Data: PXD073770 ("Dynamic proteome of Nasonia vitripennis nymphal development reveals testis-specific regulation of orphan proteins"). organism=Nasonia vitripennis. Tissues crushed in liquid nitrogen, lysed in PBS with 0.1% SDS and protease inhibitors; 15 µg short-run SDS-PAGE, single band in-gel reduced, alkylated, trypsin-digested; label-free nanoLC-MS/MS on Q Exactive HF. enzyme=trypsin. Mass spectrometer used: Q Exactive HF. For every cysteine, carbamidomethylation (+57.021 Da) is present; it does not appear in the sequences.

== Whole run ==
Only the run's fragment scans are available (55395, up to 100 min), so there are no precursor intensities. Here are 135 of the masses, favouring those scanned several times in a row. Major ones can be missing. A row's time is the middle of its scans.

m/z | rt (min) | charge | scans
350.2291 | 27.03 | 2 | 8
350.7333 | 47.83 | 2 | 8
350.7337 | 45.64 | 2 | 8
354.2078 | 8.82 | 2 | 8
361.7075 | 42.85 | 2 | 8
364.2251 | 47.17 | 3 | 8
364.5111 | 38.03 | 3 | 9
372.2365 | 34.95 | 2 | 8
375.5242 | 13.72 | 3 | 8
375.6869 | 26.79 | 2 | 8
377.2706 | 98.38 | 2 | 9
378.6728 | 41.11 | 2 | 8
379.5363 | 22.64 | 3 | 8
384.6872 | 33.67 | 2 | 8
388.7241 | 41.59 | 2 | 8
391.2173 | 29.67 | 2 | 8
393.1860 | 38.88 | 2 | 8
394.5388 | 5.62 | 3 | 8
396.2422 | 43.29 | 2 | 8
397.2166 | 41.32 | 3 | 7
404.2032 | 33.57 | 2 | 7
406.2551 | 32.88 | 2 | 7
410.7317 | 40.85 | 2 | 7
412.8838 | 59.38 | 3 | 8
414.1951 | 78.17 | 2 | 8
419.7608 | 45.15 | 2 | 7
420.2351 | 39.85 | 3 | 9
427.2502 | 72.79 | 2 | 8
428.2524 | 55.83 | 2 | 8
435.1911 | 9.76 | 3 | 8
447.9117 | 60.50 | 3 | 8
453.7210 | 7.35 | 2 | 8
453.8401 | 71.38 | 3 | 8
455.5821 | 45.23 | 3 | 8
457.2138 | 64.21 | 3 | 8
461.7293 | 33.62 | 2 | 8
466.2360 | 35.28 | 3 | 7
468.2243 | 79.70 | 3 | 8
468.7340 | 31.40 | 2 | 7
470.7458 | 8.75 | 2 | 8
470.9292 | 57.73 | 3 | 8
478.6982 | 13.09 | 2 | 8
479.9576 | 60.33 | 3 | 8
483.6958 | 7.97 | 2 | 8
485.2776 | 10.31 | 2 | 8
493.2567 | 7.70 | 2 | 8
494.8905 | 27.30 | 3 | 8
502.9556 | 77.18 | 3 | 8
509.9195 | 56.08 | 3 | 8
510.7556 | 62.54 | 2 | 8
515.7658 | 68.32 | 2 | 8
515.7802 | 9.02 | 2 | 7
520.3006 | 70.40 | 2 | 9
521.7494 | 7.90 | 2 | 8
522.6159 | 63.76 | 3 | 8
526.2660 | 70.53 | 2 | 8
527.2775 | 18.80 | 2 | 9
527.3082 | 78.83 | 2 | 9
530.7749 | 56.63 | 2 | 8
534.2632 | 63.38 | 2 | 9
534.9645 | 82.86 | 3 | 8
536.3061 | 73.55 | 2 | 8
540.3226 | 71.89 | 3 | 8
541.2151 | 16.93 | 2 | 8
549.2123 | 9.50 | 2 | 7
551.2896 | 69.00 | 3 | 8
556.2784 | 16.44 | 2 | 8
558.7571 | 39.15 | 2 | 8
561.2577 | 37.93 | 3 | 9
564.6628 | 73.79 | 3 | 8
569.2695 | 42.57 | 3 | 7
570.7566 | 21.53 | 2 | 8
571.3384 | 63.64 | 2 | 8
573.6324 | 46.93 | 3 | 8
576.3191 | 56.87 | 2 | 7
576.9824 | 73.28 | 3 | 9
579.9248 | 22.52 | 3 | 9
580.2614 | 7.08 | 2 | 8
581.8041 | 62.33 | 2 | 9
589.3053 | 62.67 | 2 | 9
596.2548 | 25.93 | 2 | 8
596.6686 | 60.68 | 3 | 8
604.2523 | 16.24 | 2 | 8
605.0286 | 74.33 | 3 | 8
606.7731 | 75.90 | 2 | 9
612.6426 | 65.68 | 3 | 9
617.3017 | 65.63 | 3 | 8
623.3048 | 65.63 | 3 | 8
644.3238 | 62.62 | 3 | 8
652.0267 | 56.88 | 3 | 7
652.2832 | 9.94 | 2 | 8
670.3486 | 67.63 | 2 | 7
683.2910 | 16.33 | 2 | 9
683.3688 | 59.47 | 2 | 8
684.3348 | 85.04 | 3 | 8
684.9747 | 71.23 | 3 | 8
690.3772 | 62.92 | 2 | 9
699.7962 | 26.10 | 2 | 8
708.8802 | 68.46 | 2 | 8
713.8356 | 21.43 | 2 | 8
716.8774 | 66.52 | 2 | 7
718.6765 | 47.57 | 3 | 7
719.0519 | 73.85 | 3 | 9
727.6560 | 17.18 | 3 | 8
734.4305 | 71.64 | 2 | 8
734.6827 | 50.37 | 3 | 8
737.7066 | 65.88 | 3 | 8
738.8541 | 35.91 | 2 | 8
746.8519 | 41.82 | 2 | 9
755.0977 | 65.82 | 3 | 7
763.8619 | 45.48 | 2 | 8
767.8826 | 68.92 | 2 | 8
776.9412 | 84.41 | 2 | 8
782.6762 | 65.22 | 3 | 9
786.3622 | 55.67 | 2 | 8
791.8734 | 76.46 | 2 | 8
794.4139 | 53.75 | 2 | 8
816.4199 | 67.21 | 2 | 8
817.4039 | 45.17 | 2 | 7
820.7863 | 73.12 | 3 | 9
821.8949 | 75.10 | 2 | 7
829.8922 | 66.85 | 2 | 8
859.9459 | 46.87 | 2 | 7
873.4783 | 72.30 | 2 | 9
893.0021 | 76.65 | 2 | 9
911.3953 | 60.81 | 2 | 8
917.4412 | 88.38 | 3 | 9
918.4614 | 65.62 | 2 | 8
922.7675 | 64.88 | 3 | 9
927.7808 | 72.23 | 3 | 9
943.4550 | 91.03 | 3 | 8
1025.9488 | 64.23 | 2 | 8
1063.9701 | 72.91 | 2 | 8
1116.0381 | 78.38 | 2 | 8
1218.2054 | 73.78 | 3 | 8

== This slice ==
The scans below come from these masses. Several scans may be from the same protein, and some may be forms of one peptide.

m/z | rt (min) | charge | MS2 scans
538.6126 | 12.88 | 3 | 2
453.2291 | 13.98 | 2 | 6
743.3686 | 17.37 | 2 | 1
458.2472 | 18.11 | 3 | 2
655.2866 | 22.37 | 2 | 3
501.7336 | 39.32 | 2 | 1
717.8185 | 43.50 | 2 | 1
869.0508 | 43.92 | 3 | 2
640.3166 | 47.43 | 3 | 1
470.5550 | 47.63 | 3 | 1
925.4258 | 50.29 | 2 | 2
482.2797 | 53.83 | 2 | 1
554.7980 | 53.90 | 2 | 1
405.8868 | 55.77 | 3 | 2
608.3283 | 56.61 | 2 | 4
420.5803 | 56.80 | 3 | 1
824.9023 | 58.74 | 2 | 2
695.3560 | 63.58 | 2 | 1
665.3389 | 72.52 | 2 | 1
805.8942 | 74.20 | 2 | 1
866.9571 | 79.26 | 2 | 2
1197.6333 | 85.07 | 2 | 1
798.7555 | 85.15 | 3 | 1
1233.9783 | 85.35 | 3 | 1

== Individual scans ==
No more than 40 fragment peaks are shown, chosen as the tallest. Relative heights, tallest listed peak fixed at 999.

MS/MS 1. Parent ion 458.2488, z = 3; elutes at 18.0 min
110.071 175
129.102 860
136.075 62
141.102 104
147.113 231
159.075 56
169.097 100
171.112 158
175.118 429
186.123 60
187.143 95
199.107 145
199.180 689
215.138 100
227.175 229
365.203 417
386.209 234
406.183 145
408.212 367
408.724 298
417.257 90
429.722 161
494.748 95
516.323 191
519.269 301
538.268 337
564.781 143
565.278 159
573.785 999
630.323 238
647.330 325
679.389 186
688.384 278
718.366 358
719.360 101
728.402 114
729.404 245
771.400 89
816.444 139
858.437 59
Annotated peaks: 175.118 is y1 +R | 417.257 is y3 +NK | 516.323 is y4 +V | 679.389 is y5 +Y | 816.444 is y6 +H | 408.724 is y6 2+ | 494.748 is y8 2+ +GD | 538.268 is y9 2+ +S | 573.785 is y10 2+ +A | 630.323 is y11 2+ +L | 227.175 is b2 +LL | 564.781 is y10-H2O 2+ | 565.278 is y10-NH3 2+ | 199.180 is a2 | 159.075 is int. AS | 110.071 is immonium H | 136.075 is immonium Y
Proposed sequence: LLASGDHYVNKR (99%)
Source protein: RRM domain-containing protein (100119193, A0A7M7H8J1)
Likely interfering peptide: TPAQIACR, 2+, precursor 458.74. Ions: 199.107 is b2 | 406.183 is y3 | 519.269 is y4 | 647.330 is y5 | 718.366 is y6

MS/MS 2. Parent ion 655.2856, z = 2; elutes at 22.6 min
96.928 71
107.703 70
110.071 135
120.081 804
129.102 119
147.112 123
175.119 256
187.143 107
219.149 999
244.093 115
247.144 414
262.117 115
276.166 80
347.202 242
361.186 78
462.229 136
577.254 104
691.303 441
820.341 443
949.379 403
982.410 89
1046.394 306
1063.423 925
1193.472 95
Annotated peaks: 175.119 is y1 +R | 276.166 is y2 +T | 347.202 is y3 +A | 462.229 is y4 +D | 577.254 is y5 +D | 691.303 is y6 +N | 820.341 is y7 +E | 949.379 is y8 +E | 1063.423 is y9 +N | 247.144 is b2 +VF | 361.186 is b3 +N | 1046.394 is y9-NH3 | 1193.472 is y10-NH3 | 219.149 is a2 | 244.093 is int. NE | 262.117 is int. FN | 120.081 is immonium F
Proposed sequence: VFNEENDDATR (99%)
Source protein: Cytochrome P450 (A0A7M7HBD9)

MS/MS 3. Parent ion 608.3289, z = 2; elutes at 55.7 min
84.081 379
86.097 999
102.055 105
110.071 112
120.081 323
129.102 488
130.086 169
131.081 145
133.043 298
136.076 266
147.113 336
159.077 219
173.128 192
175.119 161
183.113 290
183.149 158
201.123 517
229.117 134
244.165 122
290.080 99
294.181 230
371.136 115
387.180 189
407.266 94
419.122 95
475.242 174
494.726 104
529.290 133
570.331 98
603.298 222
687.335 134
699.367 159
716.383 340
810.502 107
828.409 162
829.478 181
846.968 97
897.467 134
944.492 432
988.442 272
Annotated peaks: 175.119 is y1 +R | 475.242 is y3 +HY | 603.298 is y4 +Q | 716.383 is y5 +L | 829.478 is y6 +I | 944.492 is y7 +D | 529.290 is y8 2+ +I | 159.077 is b2 +SA | 699.367 is y5-NH3 | 131.081 is a2 | 244.165 is a3 | 86.097 is immonium L/I | 110.071 is immonium H | 136.076 is immonium Y
Proposed sequence: SAIDILQHYR (99%)
Source protein: Cytochrome P450 (A0A7M7HBD9)
Likely interfering peptide: EVCEEYLFK, 2+, precursor 608.78. Ions: 147.113 is y1 | 229.117 is b2 | 294.181 is y2 | 407.266 is y3 | 570.331 is y4 | 828.409 is y6 | 988.442 is y7

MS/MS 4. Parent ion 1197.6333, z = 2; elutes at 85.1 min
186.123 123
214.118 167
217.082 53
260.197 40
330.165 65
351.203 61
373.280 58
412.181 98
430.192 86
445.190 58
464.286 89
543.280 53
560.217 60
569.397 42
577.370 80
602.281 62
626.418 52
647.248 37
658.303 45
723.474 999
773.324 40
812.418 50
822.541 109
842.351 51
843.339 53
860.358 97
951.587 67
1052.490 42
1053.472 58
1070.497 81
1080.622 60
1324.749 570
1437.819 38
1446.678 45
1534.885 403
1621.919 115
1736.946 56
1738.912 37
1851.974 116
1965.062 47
Annotated peaks: 260.197 is y2 +LK | 373.280 is y3 +I | 569.397 is y5 +PV | 626.418 is y6 +G | 723.474 is y7 +P | 822.541 is y8 +V | 951.587 is y9 +E | 1080.622 is y10 +E | 1324.749 is y12 +PF | 1437.819 is y13 +L | 1534.885 is y14 +P | 1621.919 is y15 +S | 1736.946 is y16 +D | 1851.974 is y17 +D | 1965.062 is y18 +L | 214.118 is b2 +NV | 430.192 is b4 +SE | 543.280 is b5 +L | 658.303 is b6 +D | 773.324 is b7 +D | 860.358 is b8 +S | 1070.497 is b10 +PL | 412.181 is b4-H2O | 842.351 is b8-H2O | 843.339 is b8-NH3 | 1052.490 is b10-H2O | 1053.472 is b10-NH3 | 186.123 is a2 | 217.082 is int. SE | 330.165 is int. SEL | 351.203 is int. VPGP | 445.190 is int. SELD | 464.286 is int. PGPVI | 577.370 is int. PGPVIL | 602.281 is int. PFEEV
Proposed sequence: NVSELDDSPLPFEEVPGPVILK (90%)
Source protein: Cytochrome P450 (A0A7M7HBD9)

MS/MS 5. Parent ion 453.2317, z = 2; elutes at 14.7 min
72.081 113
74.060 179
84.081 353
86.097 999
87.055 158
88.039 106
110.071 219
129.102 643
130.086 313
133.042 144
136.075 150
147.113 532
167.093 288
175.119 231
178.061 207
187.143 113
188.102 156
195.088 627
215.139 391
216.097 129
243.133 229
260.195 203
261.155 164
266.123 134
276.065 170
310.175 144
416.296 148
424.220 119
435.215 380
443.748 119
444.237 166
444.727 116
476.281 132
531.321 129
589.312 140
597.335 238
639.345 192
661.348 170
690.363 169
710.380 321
Annotated peaks: 147.113 is y1 +K | 260.195 is y2 +L | 589.312 is y5 +EAE | 690.363 is y6 +T | 216.097 is b2 +NT | 129.102 is y1-H2O | 130.086 is y1-NH3 | 87.055 is a1 | 188.102 is a2 | 74.060 is immonium T | 84.081 is immonium K-NH3 | 86.097 is immonium L/I
Proposed sequence: NTTEAELK (99%)
Source protein: RRM domain-containing protein (100119193, A0A7M7H8J1)

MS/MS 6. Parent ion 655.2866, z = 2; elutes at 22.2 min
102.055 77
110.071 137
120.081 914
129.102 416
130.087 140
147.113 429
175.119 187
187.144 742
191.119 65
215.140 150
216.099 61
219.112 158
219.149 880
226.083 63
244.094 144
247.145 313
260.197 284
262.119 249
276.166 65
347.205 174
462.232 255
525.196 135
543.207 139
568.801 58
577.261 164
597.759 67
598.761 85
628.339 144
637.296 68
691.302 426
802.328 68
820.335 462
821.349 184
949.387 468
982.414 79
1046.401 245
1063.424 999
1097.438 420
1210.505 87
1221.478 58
The same precursor as scan 2 and at about the same time. Shared peaks include scan 2's y2, y3, y4, y5, y6, y7, y8 and y9.
Annotated peaks: 175.119 is y1 +R | 276.166 is y2 +T | 347.205 is y3 +A | 462.232 is y4 +D | 577.261 is y5 +D | 691.302 is y6 +N | 820.335 is y7 +E | 949.387 is y8 +E | 1063.424 is y9 +N | 1210.505 is y10 +F | 247.145 is b2 +VF | 802.328 is y7-H2O | 1046.401 is y9-NH3 | 219.149 is a2 | 216.099 is int. NE-CO | 226.083 is int. NE-H2O | 244.094 is int. NE | 262.119 is int. FN | 102.055 is immonium E | 120.081 is immonium F
Proposed sequence: VFNEENDDATR (99%)
Source protein: Cytochrome P450 (A0A7M7HBD9)

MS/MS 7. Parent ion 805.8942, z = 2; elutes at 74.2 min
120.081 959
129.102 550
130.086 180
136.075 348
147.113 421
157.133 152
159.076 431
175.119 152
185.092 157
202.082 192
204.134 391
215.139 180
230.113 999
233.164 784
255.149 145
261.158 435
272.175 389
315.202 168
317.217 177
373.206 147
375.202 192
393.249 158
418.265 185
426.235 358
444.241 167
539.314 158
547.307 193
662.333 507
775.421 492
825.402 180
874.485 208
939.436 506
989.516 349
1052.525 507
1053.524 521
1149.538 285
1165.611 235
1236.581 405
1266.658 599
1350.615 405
Annotated peaks: 147.113 is y1 +K | 204.134 is y2 +G | 317.217 is y3 +I | 418.265 is y4 +T | 547.307 is y5 +E | 662.333 is y6 +D | 775.421 is y7 +I | 874.485 is y8 +V | 989.516 is y9 +D | 1149.538 is y10 +C | 1236.581 is y11 +S | 1350.615 is y12 +N | 261.158 is b2 +LF | 375.202 is b3 +N | 129.102 is y1-H2O | 130.086 is y1-NH3 | 233.164 is a2 | 202.082 is int. NS | 215.139 is int. TI | 120.081 is immonium F
Proposed sequence: LFNSCDVIDETIGK (99%)
Source protein: Cytochrome P450 (A0A7M7HBD9)

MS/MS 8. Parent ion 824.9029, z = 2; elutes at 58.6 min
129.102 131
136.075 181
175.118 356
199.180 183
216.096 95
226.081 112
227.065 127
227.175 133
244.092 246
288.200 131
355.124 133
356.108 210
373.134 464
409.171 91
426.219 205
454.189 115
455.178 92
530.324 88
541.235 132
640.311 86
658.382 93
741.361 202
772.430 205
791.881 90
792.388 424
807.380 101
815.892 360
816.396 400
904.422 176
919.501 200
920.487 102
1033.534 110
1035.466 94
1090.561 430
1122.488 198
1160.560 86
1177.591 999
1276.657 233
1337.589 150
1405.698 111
Annotated peaks: 175.118 is y1 +R | 288.200 is y2 +L | 530.324 is y4 +EL | 658.382 is y5 +Q | 772.430 is y6 +N | 919.501 is y7 +F | 1033.534 is y8 +N | 1090.561 is y9 +G | 1177.591 is y10 +S | 1276.657 is y11 +V | 1405.698 is y12 +E | 244.092 is b2 +QD | 373.134 is b3 +E | 1160.560 is y10-NH3 | 226.081 is b2-H2O | 227.065 is b2-NH3 | 355.124 is b3-H2O | 356.108 is b3-NH3 | 454.189 is b4-H2O | 455.178 is b4-NH3 | 216.096 is a2 | 815.892 is precursor-H2O 2+ | 199.180 is int. LL-CO | 227.175 is int. LL | 816.396 is precursor-H2O 2+ isotope
Proposed sequence: QDEVSGNFNQELLR (99%)
Source protein: Cytochrome P450 (A0A7M7HBD9)

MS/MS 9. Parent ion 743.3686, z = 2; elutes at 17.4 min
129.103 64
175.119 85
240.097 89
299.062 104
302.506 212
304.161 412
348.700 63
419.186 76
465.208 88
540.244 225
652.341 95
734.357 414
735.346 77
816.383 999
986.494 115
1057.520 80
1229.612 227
Annotated peaks: 175.119 is y1 +R | 304.161 is y2 +E | 419.186 is y3 +D | 816.383 is y7 | 986.494 is y9 +GI | 1057.520 is y10 +A | 1229.612 is y12 +AT | 240.097 is b2-NH3 | 540.244 is b6-NH3 | 652.341 is b7-H2O | 734.357 is precursor-H2O 2+
Proposed sequence: QQATAGIPGKDDER (99%)
Source protein: RRM domain-containing protein (100119193, A0A7M7H8J1)

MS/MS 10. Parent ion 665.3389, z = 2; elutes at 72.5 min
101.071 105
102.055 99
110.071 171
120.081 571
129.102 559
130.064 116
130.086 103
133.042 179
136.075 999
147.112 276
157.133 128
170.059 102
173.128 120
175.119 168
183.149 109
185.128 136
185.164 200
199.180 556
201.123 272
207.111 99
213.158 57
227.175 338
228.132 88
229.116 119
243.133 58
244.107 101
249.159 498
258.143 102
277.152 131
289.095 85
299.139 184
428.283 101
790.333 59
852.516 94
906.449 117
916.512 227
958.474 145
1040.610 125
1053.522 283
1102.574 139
Annotated peaks: 147.112 is y1 +K | 906.449 is y8 | 1053.522 is y9 +F | 277.152 is b2 +YL | 129.102 is y1-H2O | 130.086 is y1-NH3 | 249.159 is a2 | 102.055 is immonium E | 120.081 is immonium F | 136.075 is immonium Y
Proposed sequence: YLFDEYGPVVK (90%)
Source protein: Cytochrome P450 (A0A7M7HBD9)

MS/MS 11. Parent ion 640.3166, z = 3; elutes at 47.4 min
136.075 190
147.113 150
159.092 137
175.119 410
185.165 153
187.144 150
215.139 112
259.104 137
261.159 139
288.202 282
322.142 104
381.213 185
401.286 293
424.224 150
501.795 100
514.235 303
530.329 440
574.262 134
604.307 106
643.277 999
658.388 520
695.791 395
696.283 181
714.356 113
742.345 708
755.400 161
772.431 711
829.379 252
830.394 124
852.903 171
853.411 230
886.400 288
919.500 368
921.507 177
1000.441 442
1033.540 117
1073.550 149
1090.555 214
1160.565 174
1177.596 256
Relative to scan 8, the neutral mass is about 270.14 Da heavier. Shared peaks include that scan's y2, y4, y5, y6, y7, y8, y9 and y10. Shifted by that mass: scan 8's b2 to 514.235 (b4 here), b3 to 643.277 (b5 here).
Annotated peaks: 175.119 is y1 +R | 288.202 is y2 +L | 401.286 is y3 +L | 530.329 is y4 +E | 658.388 is y5 +Q | 772.431 is y6 +N | 919.500 is y7 +F | 1033.540 is y8 +N | 1090.555 is y9 +G | 1177.596 is y10 +S | 514.235 is b4 | 643.277 is b5 +E | 322.142 is b5 2+ | 742.345 is b6 +V | 829.379 is b7 +S | 886.400 is b8 +G | 1000.441 is b9 +N | 574.262 is b10 2+ +F | 755.400 is y6-NH3 | 1160.565 is y10-NH3 | 714.356 is a6 | 259.104 is int. SGN
Proposed sequence: NRQDEVSGNFNQELLR (99%)
Source protein: Cytochrome P450 (A0A7M7HBD9)

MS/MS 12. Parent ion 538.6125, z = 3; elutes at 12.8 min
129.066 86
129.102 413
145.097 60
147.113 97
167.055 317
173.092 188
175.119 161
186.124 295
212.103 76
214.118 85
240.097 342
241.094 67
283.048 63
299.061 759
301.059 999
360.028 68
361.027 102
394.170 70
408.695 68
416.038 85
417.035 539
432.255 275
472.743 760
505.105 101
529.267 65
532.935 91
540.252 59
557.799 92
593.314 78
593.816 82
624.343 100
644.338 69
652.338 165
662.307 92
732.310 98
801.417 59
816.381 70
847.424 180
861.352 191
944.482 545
Annotated peaks: 147.113 is y1 +K | 432.255 is y3 +ER | 662.307 is y5 +DD | 847.424 is y7 +GK | 944.482 is y8 +P | 472.743 is y8 2+ | 557.799 is y10 2+ +GI | 593.314 is y11 2+ +A | 129.102 is y1-H2O | 529.267 is y4-H2O | 240.097 is b2-NH3 | 652.338 is b7-H2O | 532.935 is precursor-NH3 3+ | 593.816 is y11 2+ isotope
Proposed sequence: QQATAGIPGKDDERK (99%)
Source protein: RRM domain-containing protein (100119193, A0A7M7H8J1)

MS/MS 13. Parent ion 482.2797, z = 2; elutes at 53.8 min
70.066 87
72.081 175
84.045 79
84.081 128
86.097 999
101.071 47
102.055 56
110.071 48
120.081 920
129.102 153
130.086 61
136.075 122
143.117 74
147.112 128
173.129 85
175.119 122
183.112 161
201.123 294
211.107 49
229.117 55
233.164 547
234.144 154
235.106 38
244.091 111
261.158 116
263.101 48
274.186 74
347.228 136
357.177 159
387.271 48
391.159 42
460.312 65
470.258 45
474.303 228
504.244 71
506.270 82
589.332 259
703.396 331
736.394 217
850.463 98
Annotated peaks: 147.112 is y1 +K | 234.144 is y2 +S | 347.228 is y3 +I | 460.312 is y4 +I | 703.396 is y6 +NE | 850.463 is y7 +F | 261.158 is b2 +LF | 504.244 is b4 +NE | 129.102 is y1-H2O | 130.086 is y1-NH3 | 233.164 is a2 | 173.129 is int. IS-CO | 183.112 is int. IS-H2O | 201.123 is int. IS | 244.091 is int. NE | 357.177 is int. NEI | 391.159 is int. FNE | 470.258 is int. NEII | 84.045 is immonium E-H2O | 84.081 is immonium K-NH3 | 86.097 is immonium L/I | 102.055 is immonium E | 120.081 is immonium F
Proposed sequence: LFNEIISK (99%)
Source protein: Cytochrome P450 (A0A7M7HBD9)
Likely interfering peptide: EVFDSIVR, 2+, precursor 482.76. Ions: 175.119 is y1 | 229.117 is b2 | 274.186 is y2 | 387.271 is y3 | 474.303 is y4 | 589.332 is y5 | 736.394 is y6

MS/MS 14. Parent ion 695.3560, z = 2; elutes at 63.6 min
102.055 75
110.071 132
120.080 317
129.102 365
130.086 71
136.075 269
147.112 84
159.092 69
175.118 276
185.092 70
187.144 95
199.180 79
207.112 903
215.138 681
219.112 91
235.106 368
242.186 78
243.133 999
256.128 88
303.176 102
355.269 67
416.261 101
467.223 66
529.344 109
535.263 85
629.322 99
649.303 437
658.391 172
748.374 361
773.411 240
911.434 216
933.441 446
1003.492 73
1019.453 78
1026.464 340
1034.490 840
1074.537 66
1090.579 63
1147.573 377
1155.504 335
Annotated peaks: 175.118 is y1 +R | 303.176 is y2 +Q | 416.261 is y3 +L | 529.344 is y4 +L | 658.391 is y5 +E | 773.411 is y6 +D | 933.441 is y7 +C | 467.223 is y7 2+ | 1034.490 is y8 +T | 1147.573 is y9 +I | 243.133 is b2 +LE | 215.138 is a2 | 102.055 is immonium E
Proposed sequence: LEITCDELLQR (99%)
Source protein: Cytochrome P450 (A0A7M7HBD9)

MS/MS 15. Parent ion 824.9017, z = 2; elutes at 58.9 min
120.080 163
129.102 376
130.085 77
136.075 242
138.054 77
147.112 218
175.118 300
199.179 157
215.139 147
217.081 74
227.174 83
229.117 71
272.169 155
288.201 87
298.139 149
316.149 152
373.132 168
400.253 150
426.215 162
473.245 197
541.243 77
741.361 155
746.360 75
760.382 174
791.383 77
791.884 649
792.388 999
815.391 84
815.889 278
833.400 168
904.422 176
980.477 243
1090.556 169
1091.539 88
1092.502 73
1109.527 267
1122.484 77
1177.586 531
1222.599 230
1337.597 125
Same precursor as scan 8 and at about the same time. The peaks in common include scan 8's b3, y1, y2, y9 and y10.
Annotated peaks: 175.118 is y1 +R | 288.201 is y2 +L | 1090.556 is y9 | 1177.586 is y10 +S | 373.132 is b3 +QDE | 815.889 is precursor-H2O 2+ | 298.139 is int. EVS-H2O | 316.149 is int. EVS | 120.080 is immonium F
Proposed sequence: QDEVSGNFNQELLR (90%)
Source protein: Cytochrome P450 (A0A7M7HBD9)

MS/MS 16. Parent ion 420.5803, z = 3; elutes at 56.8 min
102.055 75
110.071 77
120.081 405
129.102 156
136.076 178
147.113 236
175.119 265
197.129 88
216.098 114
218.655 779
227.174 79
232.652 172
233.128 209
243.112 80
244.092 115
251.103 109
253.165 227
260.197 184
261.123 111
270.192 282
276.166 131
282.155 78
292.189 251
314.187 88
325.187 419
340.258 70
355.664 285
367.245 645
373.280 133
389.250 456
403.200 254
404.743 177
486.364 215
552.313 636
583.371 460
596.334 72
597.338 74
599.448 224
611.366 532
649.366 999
Annotated peaks: 175.119 is y1 +R | 276.166 is y2 +T | 389.250 is y3 +L | 552.313 is y4 +Y | 649.366 is y5 +P | 325.187 is y5 2+ | 270.192 is b2 +IR | 367.245 is b3 +P | 232.652 is b4 2+ +P | 611.366 is b5 +F | 253.165 is b2-NH3 | 583.371 is a5 | 233.128 is int. PY-CO | 261.123 is int. PY | 120.081 is immonium F | 136.076 is immonium Y
Proposed sequence: IRPPFPYLTR (99%)
Source protein: Cytochrome P450 (A0A7M7HBD9)

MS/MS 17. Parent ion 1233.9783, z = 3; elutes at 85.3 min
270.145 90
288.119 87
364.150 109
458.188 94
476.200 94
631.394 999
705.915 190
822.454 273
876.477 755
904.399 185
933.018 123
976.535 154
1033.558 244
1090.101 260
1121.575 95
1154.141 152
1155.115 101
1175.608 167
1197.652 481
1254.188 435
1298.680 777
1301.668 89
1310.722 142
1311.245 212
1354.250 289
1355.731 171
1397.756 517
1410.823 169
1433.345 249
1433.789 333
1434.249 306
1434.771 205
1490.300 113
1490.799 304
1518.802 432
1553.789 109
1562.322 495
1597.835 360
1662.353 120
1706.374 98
Annotated peaks: 631.394 is y5 | 1410.823 is y12 | 705.915 is y12 2+ | 876.477 is y15 2+ +PED | 933.018 is y16 2+ +L | 976.535 is y17 2+ +S | 1033.558 is y18 2+ +N | 1090.101 is y19 2+ +L | 1154.141 is y20 2+ +Q | 1197.652 is y21 2+ +S | 1254.188 is y22 2+ +L | 1310.722 is y23 2+ +I | 1354.250 is y24 2+ +S | 1397.756 is y25 2+ +S | 1490.300 is y27 2+ +NA | 1518.802 is y28 2+ +G | 1562.322 is y29 2+ +S | 1597.835 is y30 2+ +A | 1662.353 is y31 2+ +E | 904.399 is b10 | 1553.789 is y29-NH3 2+ | 270.145 is b3-H2O | 288.119 is int. SEA | 1490.799 is y27 2+ isotope
Proposed sequence: VSTSEASGNASSILSQLNSLPEDAVQRPLDFPVLR isolated at M+2 (99%)
Source protein: Cytochrome P450 (A0A7M7HBD9)

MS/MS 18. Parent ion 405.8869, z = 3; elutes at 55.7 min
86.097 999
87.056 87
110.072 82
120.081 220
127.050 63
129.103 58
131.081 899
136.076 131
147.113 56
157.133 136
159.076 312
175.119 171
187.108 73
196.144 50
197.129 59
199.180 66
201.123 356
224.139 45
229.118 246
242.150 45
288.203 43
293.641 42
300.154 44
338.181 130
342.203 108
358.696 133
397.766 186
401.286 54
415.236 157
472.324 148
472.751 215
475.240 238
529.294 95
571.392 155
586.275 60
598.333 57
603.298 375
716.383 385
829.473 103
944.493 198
Same neutral mass as scan 3, at another charge and at about the same time. Recurring here: scan 3's b2, y1, y3, y4, y5, y6, y7 and y8 2+.
Annotated peaks: 175.119 is y1 +R | 338.181 is y2 +Y | 475.240 is y3 +H | 603.298 is y4 +Q | 716.383 is y5 +L | 358.696 is y5 2+ | 829.473 is y6 +I | 415.236 is y6 2+ | 944.493 is y7 +D | 472.751 is y7 2+ | 529.294 is y8 2+ +I | 159.076 is b2 +SA | 586.275 is y4-NH3 | 293.641 is y4-NH3 2+ | 131.081 is a2 | 201.123 is int. ID-CO | 229.118 is int. ID | 242.150 is int. LQ | 300.154 is int. AID | 342.203 is int. IDI | 86.097 is immonium L/I | 110.072 is immonium H | 136.076 is immonium Y
Proposed sequence: SAIDILQHYR (99%)
Source protein: Cytochrome P450 (A0A7M7HBD9)

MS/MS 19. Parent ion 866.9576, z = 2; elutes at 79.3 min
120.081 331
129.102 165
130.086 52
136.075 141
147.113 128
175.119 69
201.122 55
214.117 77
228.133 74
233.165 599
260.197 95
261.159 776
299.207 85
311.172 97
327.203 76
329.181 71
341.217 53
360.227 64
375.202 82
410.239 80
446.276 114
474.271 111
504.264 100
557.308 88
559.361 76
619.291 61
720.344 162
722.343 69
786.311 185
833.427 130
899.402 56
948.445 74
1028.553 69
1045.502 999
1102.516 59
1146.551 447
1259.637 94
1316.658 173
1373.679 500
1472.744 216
Annotated peaks: 147.113 is y1 +K | 260.197 is y2 +I | 504.264 is y4 +ED | 619.291 is y5 +D | 720.344 is y6 +T | 833.427 is y7 +I | 948.445 is y8 +D | 1045.502 is y9 +P | 1146.551 is y10 +T | 1259.637 is y11 +L | 1316.658 is y12 +G | 1373.679 is y13 +G | 1472.744 is y14 +V | 261.159 is b2 +IF | 360.227 is b3 +V | 474.271 is b5 +GG | 129.102 is y1-H2O | 130.086 is y1-NH3 | 233.165 is a2 | 446.276 is a5 | 214.117 is int. VGG | 228.133 is int. GGL | 327.203 is int. VGGL | 329.181 is int. GGLT | 120.081 is immonium F
Proposed sequence: IFVGGLTPDITDEDIK (99%)
Source protein: RRM domain-containing protein (100119193, A0A7M7H8J1)

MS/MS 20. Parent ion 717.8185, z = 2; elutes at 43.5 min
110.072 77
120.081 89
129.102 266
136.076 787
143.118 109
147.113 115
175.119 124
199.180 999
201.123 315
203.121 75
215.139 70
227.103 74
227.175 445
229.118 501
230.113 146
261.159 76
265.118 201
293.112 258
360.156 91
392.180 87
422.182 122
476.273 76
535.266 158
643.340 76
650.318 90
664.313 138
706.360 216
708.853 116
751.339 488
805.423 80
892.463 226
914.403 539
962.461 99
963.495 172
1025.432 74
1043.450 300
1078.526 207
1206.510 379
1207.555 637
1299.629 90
Annotated peaks: 175.119 is y1 +R | 422.182 is y3 +CS | 535.266 is y4 +I | 664.313 is y5 +E | 751.339 is y6 +S | 914.403 is y7 +Y | 1043.450 is y8 +E | 1206.510 is y9 +Y | 229.118 is b2 +VE | 392.180 is b3 +Y | 1025.432 is y8-H2O | 201.123 is a2 | 265.118 is int. EY-CO | 293.112 is int. EY | 136.076 is immonium Y
Proposed sequence: VEYEYSEICSR (90%)
Source protein: Cytochrome P450 (A0A7M7HBD9)

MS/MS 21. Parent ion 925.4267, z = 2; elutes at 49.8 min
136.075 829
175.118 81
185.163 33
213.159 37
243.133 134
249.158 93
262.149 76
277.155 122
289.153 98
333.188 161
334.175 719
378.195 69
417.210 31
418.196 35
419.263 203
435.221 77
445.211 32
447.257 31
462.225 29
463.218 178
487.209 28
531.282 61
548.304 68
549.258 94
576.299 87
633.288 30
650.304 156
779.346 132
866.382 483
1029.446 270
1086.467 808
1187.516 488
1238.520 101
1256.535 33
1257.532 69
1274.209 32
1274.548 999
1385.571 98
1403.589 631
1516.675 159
Annotated peaks: 175.118 is y1 +R | 262.149 is y2 +S | 333.188 is y3 +A | 462.225 is y4 +E | 549.258 is y5 +S | 650.304 is y6 +T | 779.346 is y7 +E | 866.382 is y8 +S | 1029.446 is y9 +Y | 1086.467 is y10 +G | 1187.516 is y11 +T | 1274.548 is y12 +S | 1403.589 is y13 +E | 1516.675 is y14 +L | 334.175 is b3 +LGY | 447.257 is b4 +L | 576.299 is b5 +E | 445.211 is y4-NH3 | 633.288 is y6-NH3 | 1256.535 is y12-H2O | 1257.532 is y12-NH3 | 1385.571 is y13-H2O | 419.263 is a4 | 548.304 is a5 | 243.133 is int. LE | 249.158 is int. YL-CO | 277.155 is int. YL | 463.218 is int. GYLE | 136.075 is immonium Y
Proposed sequence: LGYLESTGYSETSEASR (99%)
Source protein: Cytochrome P450 (A0A7M7HBD9)

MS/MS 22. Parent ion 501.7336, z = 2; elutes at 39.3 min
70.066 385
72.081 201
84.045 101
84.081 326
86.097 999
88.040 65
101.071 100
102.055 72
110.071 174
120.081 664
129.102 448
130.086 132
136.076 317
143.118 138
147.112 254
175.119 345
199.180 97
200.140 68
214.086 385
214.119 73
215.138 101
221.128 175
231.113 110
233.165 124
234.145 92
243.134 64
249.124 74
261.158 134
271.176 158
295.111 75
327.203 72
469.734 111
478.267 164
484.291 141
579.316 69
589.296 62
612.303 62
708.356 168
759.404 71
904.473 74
Annotated peaks: 147.112 is y1 +K | 234.145 is y2 +S | 478.267 is y4 +PF | 579.316 is y5 +T | 708.356 is y6 +E | 295.111 is b2 +FM[Oxidation] | 129.102 is y1-H2O | 130.086 is y1-NH3 | 231.113 is b2-CH4SO | 469.734 is precursor-CH4SO 2+ | 70.066 is immonium P | 84.045 is immonium E-H2O | 84.081 is immonium K-NH3 | 102.055 is immonium E | 120.081 is immonium F
Proposed sequence: FM[Oxidation]ETPFSK (99%)
Source protein: Cytochrome P450 (A0A7M7HBD9)

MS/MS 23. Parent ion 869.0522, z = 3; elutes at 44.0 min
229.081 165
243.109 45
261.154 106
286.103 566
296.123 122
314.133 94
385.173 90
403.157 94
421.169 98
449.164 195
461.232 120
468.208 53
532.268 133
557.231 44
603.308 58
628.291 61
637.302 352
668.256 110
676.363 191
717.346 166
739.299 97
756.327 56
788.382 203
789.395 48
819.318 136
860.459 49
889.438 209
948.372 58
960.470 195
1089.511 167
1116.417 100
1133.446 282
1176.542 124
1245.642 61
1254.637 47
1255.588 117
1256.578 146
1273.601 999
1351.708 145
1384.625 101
Annotated peaks: 261.154 is y2 +NK | 461.232 is y4 +AE | 532.268 is y5 +A | 603.308 is y6 +A | 717.346 is y7 +N | 788.382 is y8 +A | 889.438 is y9 +T | 960.470 is y10 +A | 1089.511 is y11 +E | 1176.542 is y12 +S | 1273.601 is y13 +P | 637.302 is y13 2+ | 229.081 is b2 +[Acetyl]-AD | 286.103 is b3 +G | 449.164 is b4 +Y | 819.318 is b7 +QNQ | 948.372 is b8 +E | 1133.446 is b10 +NA | 1255.588 is y13-H2O | 1256.578 is y13-NH3 | 628.291 is y13-H2O 2+ | 1384.625 is y14-NH3 | 1116.417 is b10-NH3 | 421.169 is a4 | 243.109 is int. QN | 296.123 is int. PSE-H2O | 314.133 is int. PSE
Proposed sequence: [Acetyl]-ADGYQNQENAAQPSEATANAAAENK (99%)
Source protein: RRM domain-containing protein (100119193, A0A7M7H8J1)

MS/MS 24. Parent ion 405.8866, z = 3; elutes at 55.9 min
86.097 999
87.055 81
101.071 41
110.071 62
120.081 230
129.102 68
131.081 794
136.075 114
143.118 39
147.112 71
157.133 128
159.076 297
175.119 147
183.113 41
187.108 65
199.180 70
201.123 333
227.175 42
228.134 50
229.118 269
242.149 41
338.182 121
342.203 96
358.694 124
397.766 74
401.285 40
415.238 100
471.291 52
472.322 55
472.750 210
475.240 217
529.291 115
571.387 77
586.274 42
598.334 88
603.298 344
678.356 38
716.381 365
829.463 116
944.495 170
The same precursor as scan 18 and at about the same time. The peaks in common include that scan's y4, y5, y5 2+, y6, y6 2+, y7, y7 2+ and y8 2+.
Annotated peaks: 175.119 is y1 +R | 338.182 is y2 +Y | 475.240 is y3 +H | 603.298 is y4 +Q | 716.381 is y5 +L | 358.694 is y5 2+ | 829.463 is y6 +I | 415.238 is y6 2+ | 944.495 is y7 +D | 472.750 is y7 2+ | 529.291 is y8 2+ +I | 159.076 is b2 +SA | 586.274 is y4-NH3 | 131.081 is a2 | 199.180 is int. IL-CO | 201.123 is int. ID-CO | 227.175 is int. IL | 229.118 is int. ID | 242.149 is int. LQ | 342.203 is int. IDI | 86.097 is immonium L/I | 101.071 is immonium Q | 110.071 is immonium H | 136.075 is immonium Y
Proposed sequence: SAIDILQHYR (99%)
Source protein: Cytochrome P450 (A0A7M7HBD9)

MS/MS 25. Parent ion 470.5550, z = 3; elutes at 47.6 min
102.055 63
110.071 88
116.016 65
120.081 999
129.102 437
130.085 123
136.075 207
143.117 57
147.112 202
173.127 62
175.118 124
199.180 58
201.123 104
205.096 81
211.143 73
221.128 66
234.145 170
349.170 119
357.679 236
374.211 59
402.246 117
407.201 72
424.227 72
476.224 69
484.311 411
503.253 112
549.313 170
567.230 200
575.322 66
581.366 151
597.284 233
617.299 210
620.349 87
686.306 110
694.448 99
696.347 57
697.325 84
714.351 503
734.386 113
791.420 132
Annotated peaks: 147.112 is y1 +K | 234.145 is y2 +S | 349.170 is y3 +D | 597.284 is y5 +TF | 696.347 is y6 +V | 407.201 is b3 +RSY | 567.230 is b4 +C | 129.102 is y1-H2O | 130.085 is y1-NH3 | 120.081 is immonium F | 136.075 is immonium Y
Proposed sequence: RSYCFVTFDSK (99%)
Source protein: RRM domain-containing protein (100119193, A0A7M7H8J1)
Likely interfering peptide: KIEIPLPNEQAR, 3+, precursor 469.94. Ions: 175.118 is y1 | 374.211 is y3 | 484.311 is b4 | 503.253 is y4 | 581.366 is b5 | 617.299 is y5 | 694.448 is b6 | 714.351 is y6

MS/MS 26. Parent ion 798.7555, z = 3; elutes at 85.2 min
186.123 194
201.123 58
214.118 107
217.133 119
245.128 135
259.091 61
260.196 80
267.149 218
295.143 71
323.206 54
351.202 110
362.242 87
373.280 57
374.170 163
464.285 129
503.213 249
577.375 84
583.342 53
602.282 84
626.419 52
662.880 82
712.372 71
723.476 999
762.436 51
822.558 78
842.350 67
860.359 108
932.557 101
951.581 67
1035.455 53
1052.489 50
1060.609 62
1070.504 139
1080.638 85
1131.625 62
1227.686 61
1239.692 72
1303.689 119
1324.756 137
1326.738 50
Same neutral mass as scan 4, at another charge and at about the same time. The peaks in common include scan 4's y2, y3, y6, y7, y8, y9, y10 and y12.
Annotated peaks: 260.196 is y2 +LK | 373.280 is y3 +I | 626.419 is y6 +GPV | 723.476 is y7 +P | 362.242 is y7 2+ | 822.558 is y8 +V | 951.581 is y9 +E | 1080.638 is y10 +E | 1227.686 is y11 +F | 1324.756 is y12 +P | 662.880 is y12 2+ | 214.118 is b2 +NV | 860.359 is b8 | 1070.504 is b10 +PL | 842.350 is b8-H2O | 1052.489 is b10-H2O | 186.123 is a2 | 217.133 is int. PF-CO | 245.128 is int. PF | 259.091 is int. EE | 351.202 is int. VPGP | 374.170 is int. PFE | 464.285 is int. PGPVI | 503.213 is int. PFEE | 602.282 is int. PFEEV
Proposed sequence: NVSELDDSPLPFEEVPGPVILK (99%)
Source protein: Cytochrome P450 (A0A7M7HBD9)

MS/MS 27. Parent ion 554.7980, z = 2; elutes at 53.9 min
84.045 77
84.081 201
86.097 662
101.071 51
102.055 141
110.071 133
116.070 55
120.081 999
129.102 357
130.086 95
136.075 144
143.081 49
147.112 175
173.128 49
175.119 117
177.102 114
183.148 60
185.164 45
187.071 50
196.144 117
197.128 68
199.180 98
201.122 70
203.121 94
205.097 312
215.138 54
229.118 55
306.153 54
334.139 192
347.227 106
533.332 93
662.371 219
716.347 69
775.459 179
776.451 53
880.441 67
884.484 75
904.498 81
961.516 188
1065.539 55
Annotated peaks: 147.112 is y1 +K | 347.227 is y3 +SI | 533.332 is y5 +SV | 662.371 is y6 +E | 775.459 is y7 +I | 904.498 is y8 +E | 961.516 is y9 +G | 205.097 is b2 +FG | 334.139 is b3 +E | 129.102 is y1-H2O | 130.086 is y1-NH3 | 177.102 is a2 | 173.128 is int. SI-CO | 187.071 is int. GE | 201.122 is int. SI | 84.045 is immonium E-H2O | 84.081 is immonium K-NH3 | 86.097 is immonium L/I | 102.055 is immonium E | 120.081 is immonium F
Proposed sequence: FGEIESVSIK (99%)
Source protein: RRM domain-containing protein (100119193, A0A7M7H8J1)

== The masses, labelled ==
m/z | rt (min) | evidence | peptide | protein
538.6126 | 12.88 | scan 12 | QQATAGIPGKDDERK | RRM domain-containing protein (A0A7M7H8J1)
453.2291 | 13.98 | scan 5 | NTTEAELK | RRM domain-containing protein (A0A7M7H8J1)
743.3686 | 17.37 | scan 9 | QQATAGIPGKDDER | RRM domain-containing protein (A0A7M7H8J1)
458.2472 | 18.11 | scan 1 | LLASGDHYVNKR | RRM domain-containing protein (A0A7M7H8J1)
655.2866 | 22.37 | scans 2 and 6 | VFNEENDDATR | Cytochrome P450 (A0A7M7HBD9)
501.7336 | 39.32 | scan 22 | FM[Oxidation]ETPFSK | Cytochrome P450 (A0A7M7HBD9)
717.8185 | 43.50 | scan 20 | VEYEYSEICSR | Cytochrome P450 (A0A7M7HBD9)
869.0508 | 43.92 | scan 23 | [Acetyl]-ADGYQNQENAAQPSEATANAAAENK | RRM domain-containing protein (A0A7M7H8J1)
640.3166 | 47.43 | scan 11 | NRQDEVSGNFNQELLR | Cytochrome P450 (A0A7M7HBD9)
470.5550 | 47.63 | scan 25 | RSYCFVTFDSK | RRM domain-containing protein (A0A7M7H8J1)
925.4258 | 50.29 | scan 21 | LGYLESTGYSETSEASR | Cytochrome P450 (A0A7M7HBD9)
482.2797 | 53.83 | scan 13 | LFNEIISK | Cytochrome P450 (A0A7M7HBD9)
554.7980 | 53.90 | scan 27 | FGEIESVSIK | RRM domain-containing protein (A0A7M7H8J1)
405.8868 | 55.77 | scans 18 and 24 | SAIDILQHYR | Cytochrome P450 (A0A7M7HBD9)
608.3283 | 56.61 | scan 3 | SAIDILQHYR | Cytochrome P450 (A0A7M7HBD9)
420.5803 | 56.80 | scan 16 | IRPPFPYLTR | Cytochrome P450 (A0A7M7HBD9)
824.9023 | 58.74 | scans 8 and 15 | QDEVSGNFNQELLR | Cytochrome P450 (A0A7M7HBD9)
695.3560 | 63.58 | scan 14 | LEITCDELLQR | Cytochrome P450 (A0A7M7HBD9)
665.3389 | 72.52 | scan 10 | YLFDEYGPVVK | Cytochrome P450 (A0A7M7HBD9)
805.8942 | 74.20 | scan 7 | LFNSCDVIDETIGK | Cytochrome P450 (A0A7M7HBD9)
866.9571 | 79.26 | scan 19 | IFVGGLTPDITDEDIK | RRM domain-containing protein (A0A7M7H8J1)
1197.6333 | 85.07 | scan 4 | NVSELDDSPLPFEEVPGPVILK | Cytochrome P450 (A0A7M7HBD9)
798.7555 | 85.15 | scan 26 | NVSELDDSPLPFEEVPGPVILK | Cytochrome P450 (A0A7M7HBD9)
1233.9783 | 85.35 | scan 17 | VSTSEASGNASSILSQLNSLPEDAVQRPLDFPVLR isolated at M+2 | Cytochrome P450 (A0A7M7HBD9)

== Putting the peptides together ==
- Scans 1, 5, 9, 12, 19, 23, 25 and 27: 8 peptides of RRM domain-containing protein (100119193, A0A7M7H8J1). These scans cover residues 84-108, 142-156, 165-172, 178-187, 212-223, 239-254 and 278-288 of its 392 residues.
- Scans 2, 3, 4, 6, 7, 8, 10, 11, 13, 14, 15, 16, 17, 18, 20, 21, 22, 24 and 26: 14 peptides of Cytochrome P450 (A0A7M7HBD9). These scans cover residues 66-122, 163-173, 194-214, 258-268, 274-289, 304-320, 344-351, 353-366, 444-451, 479-488 and 577-587 of its 606 residues.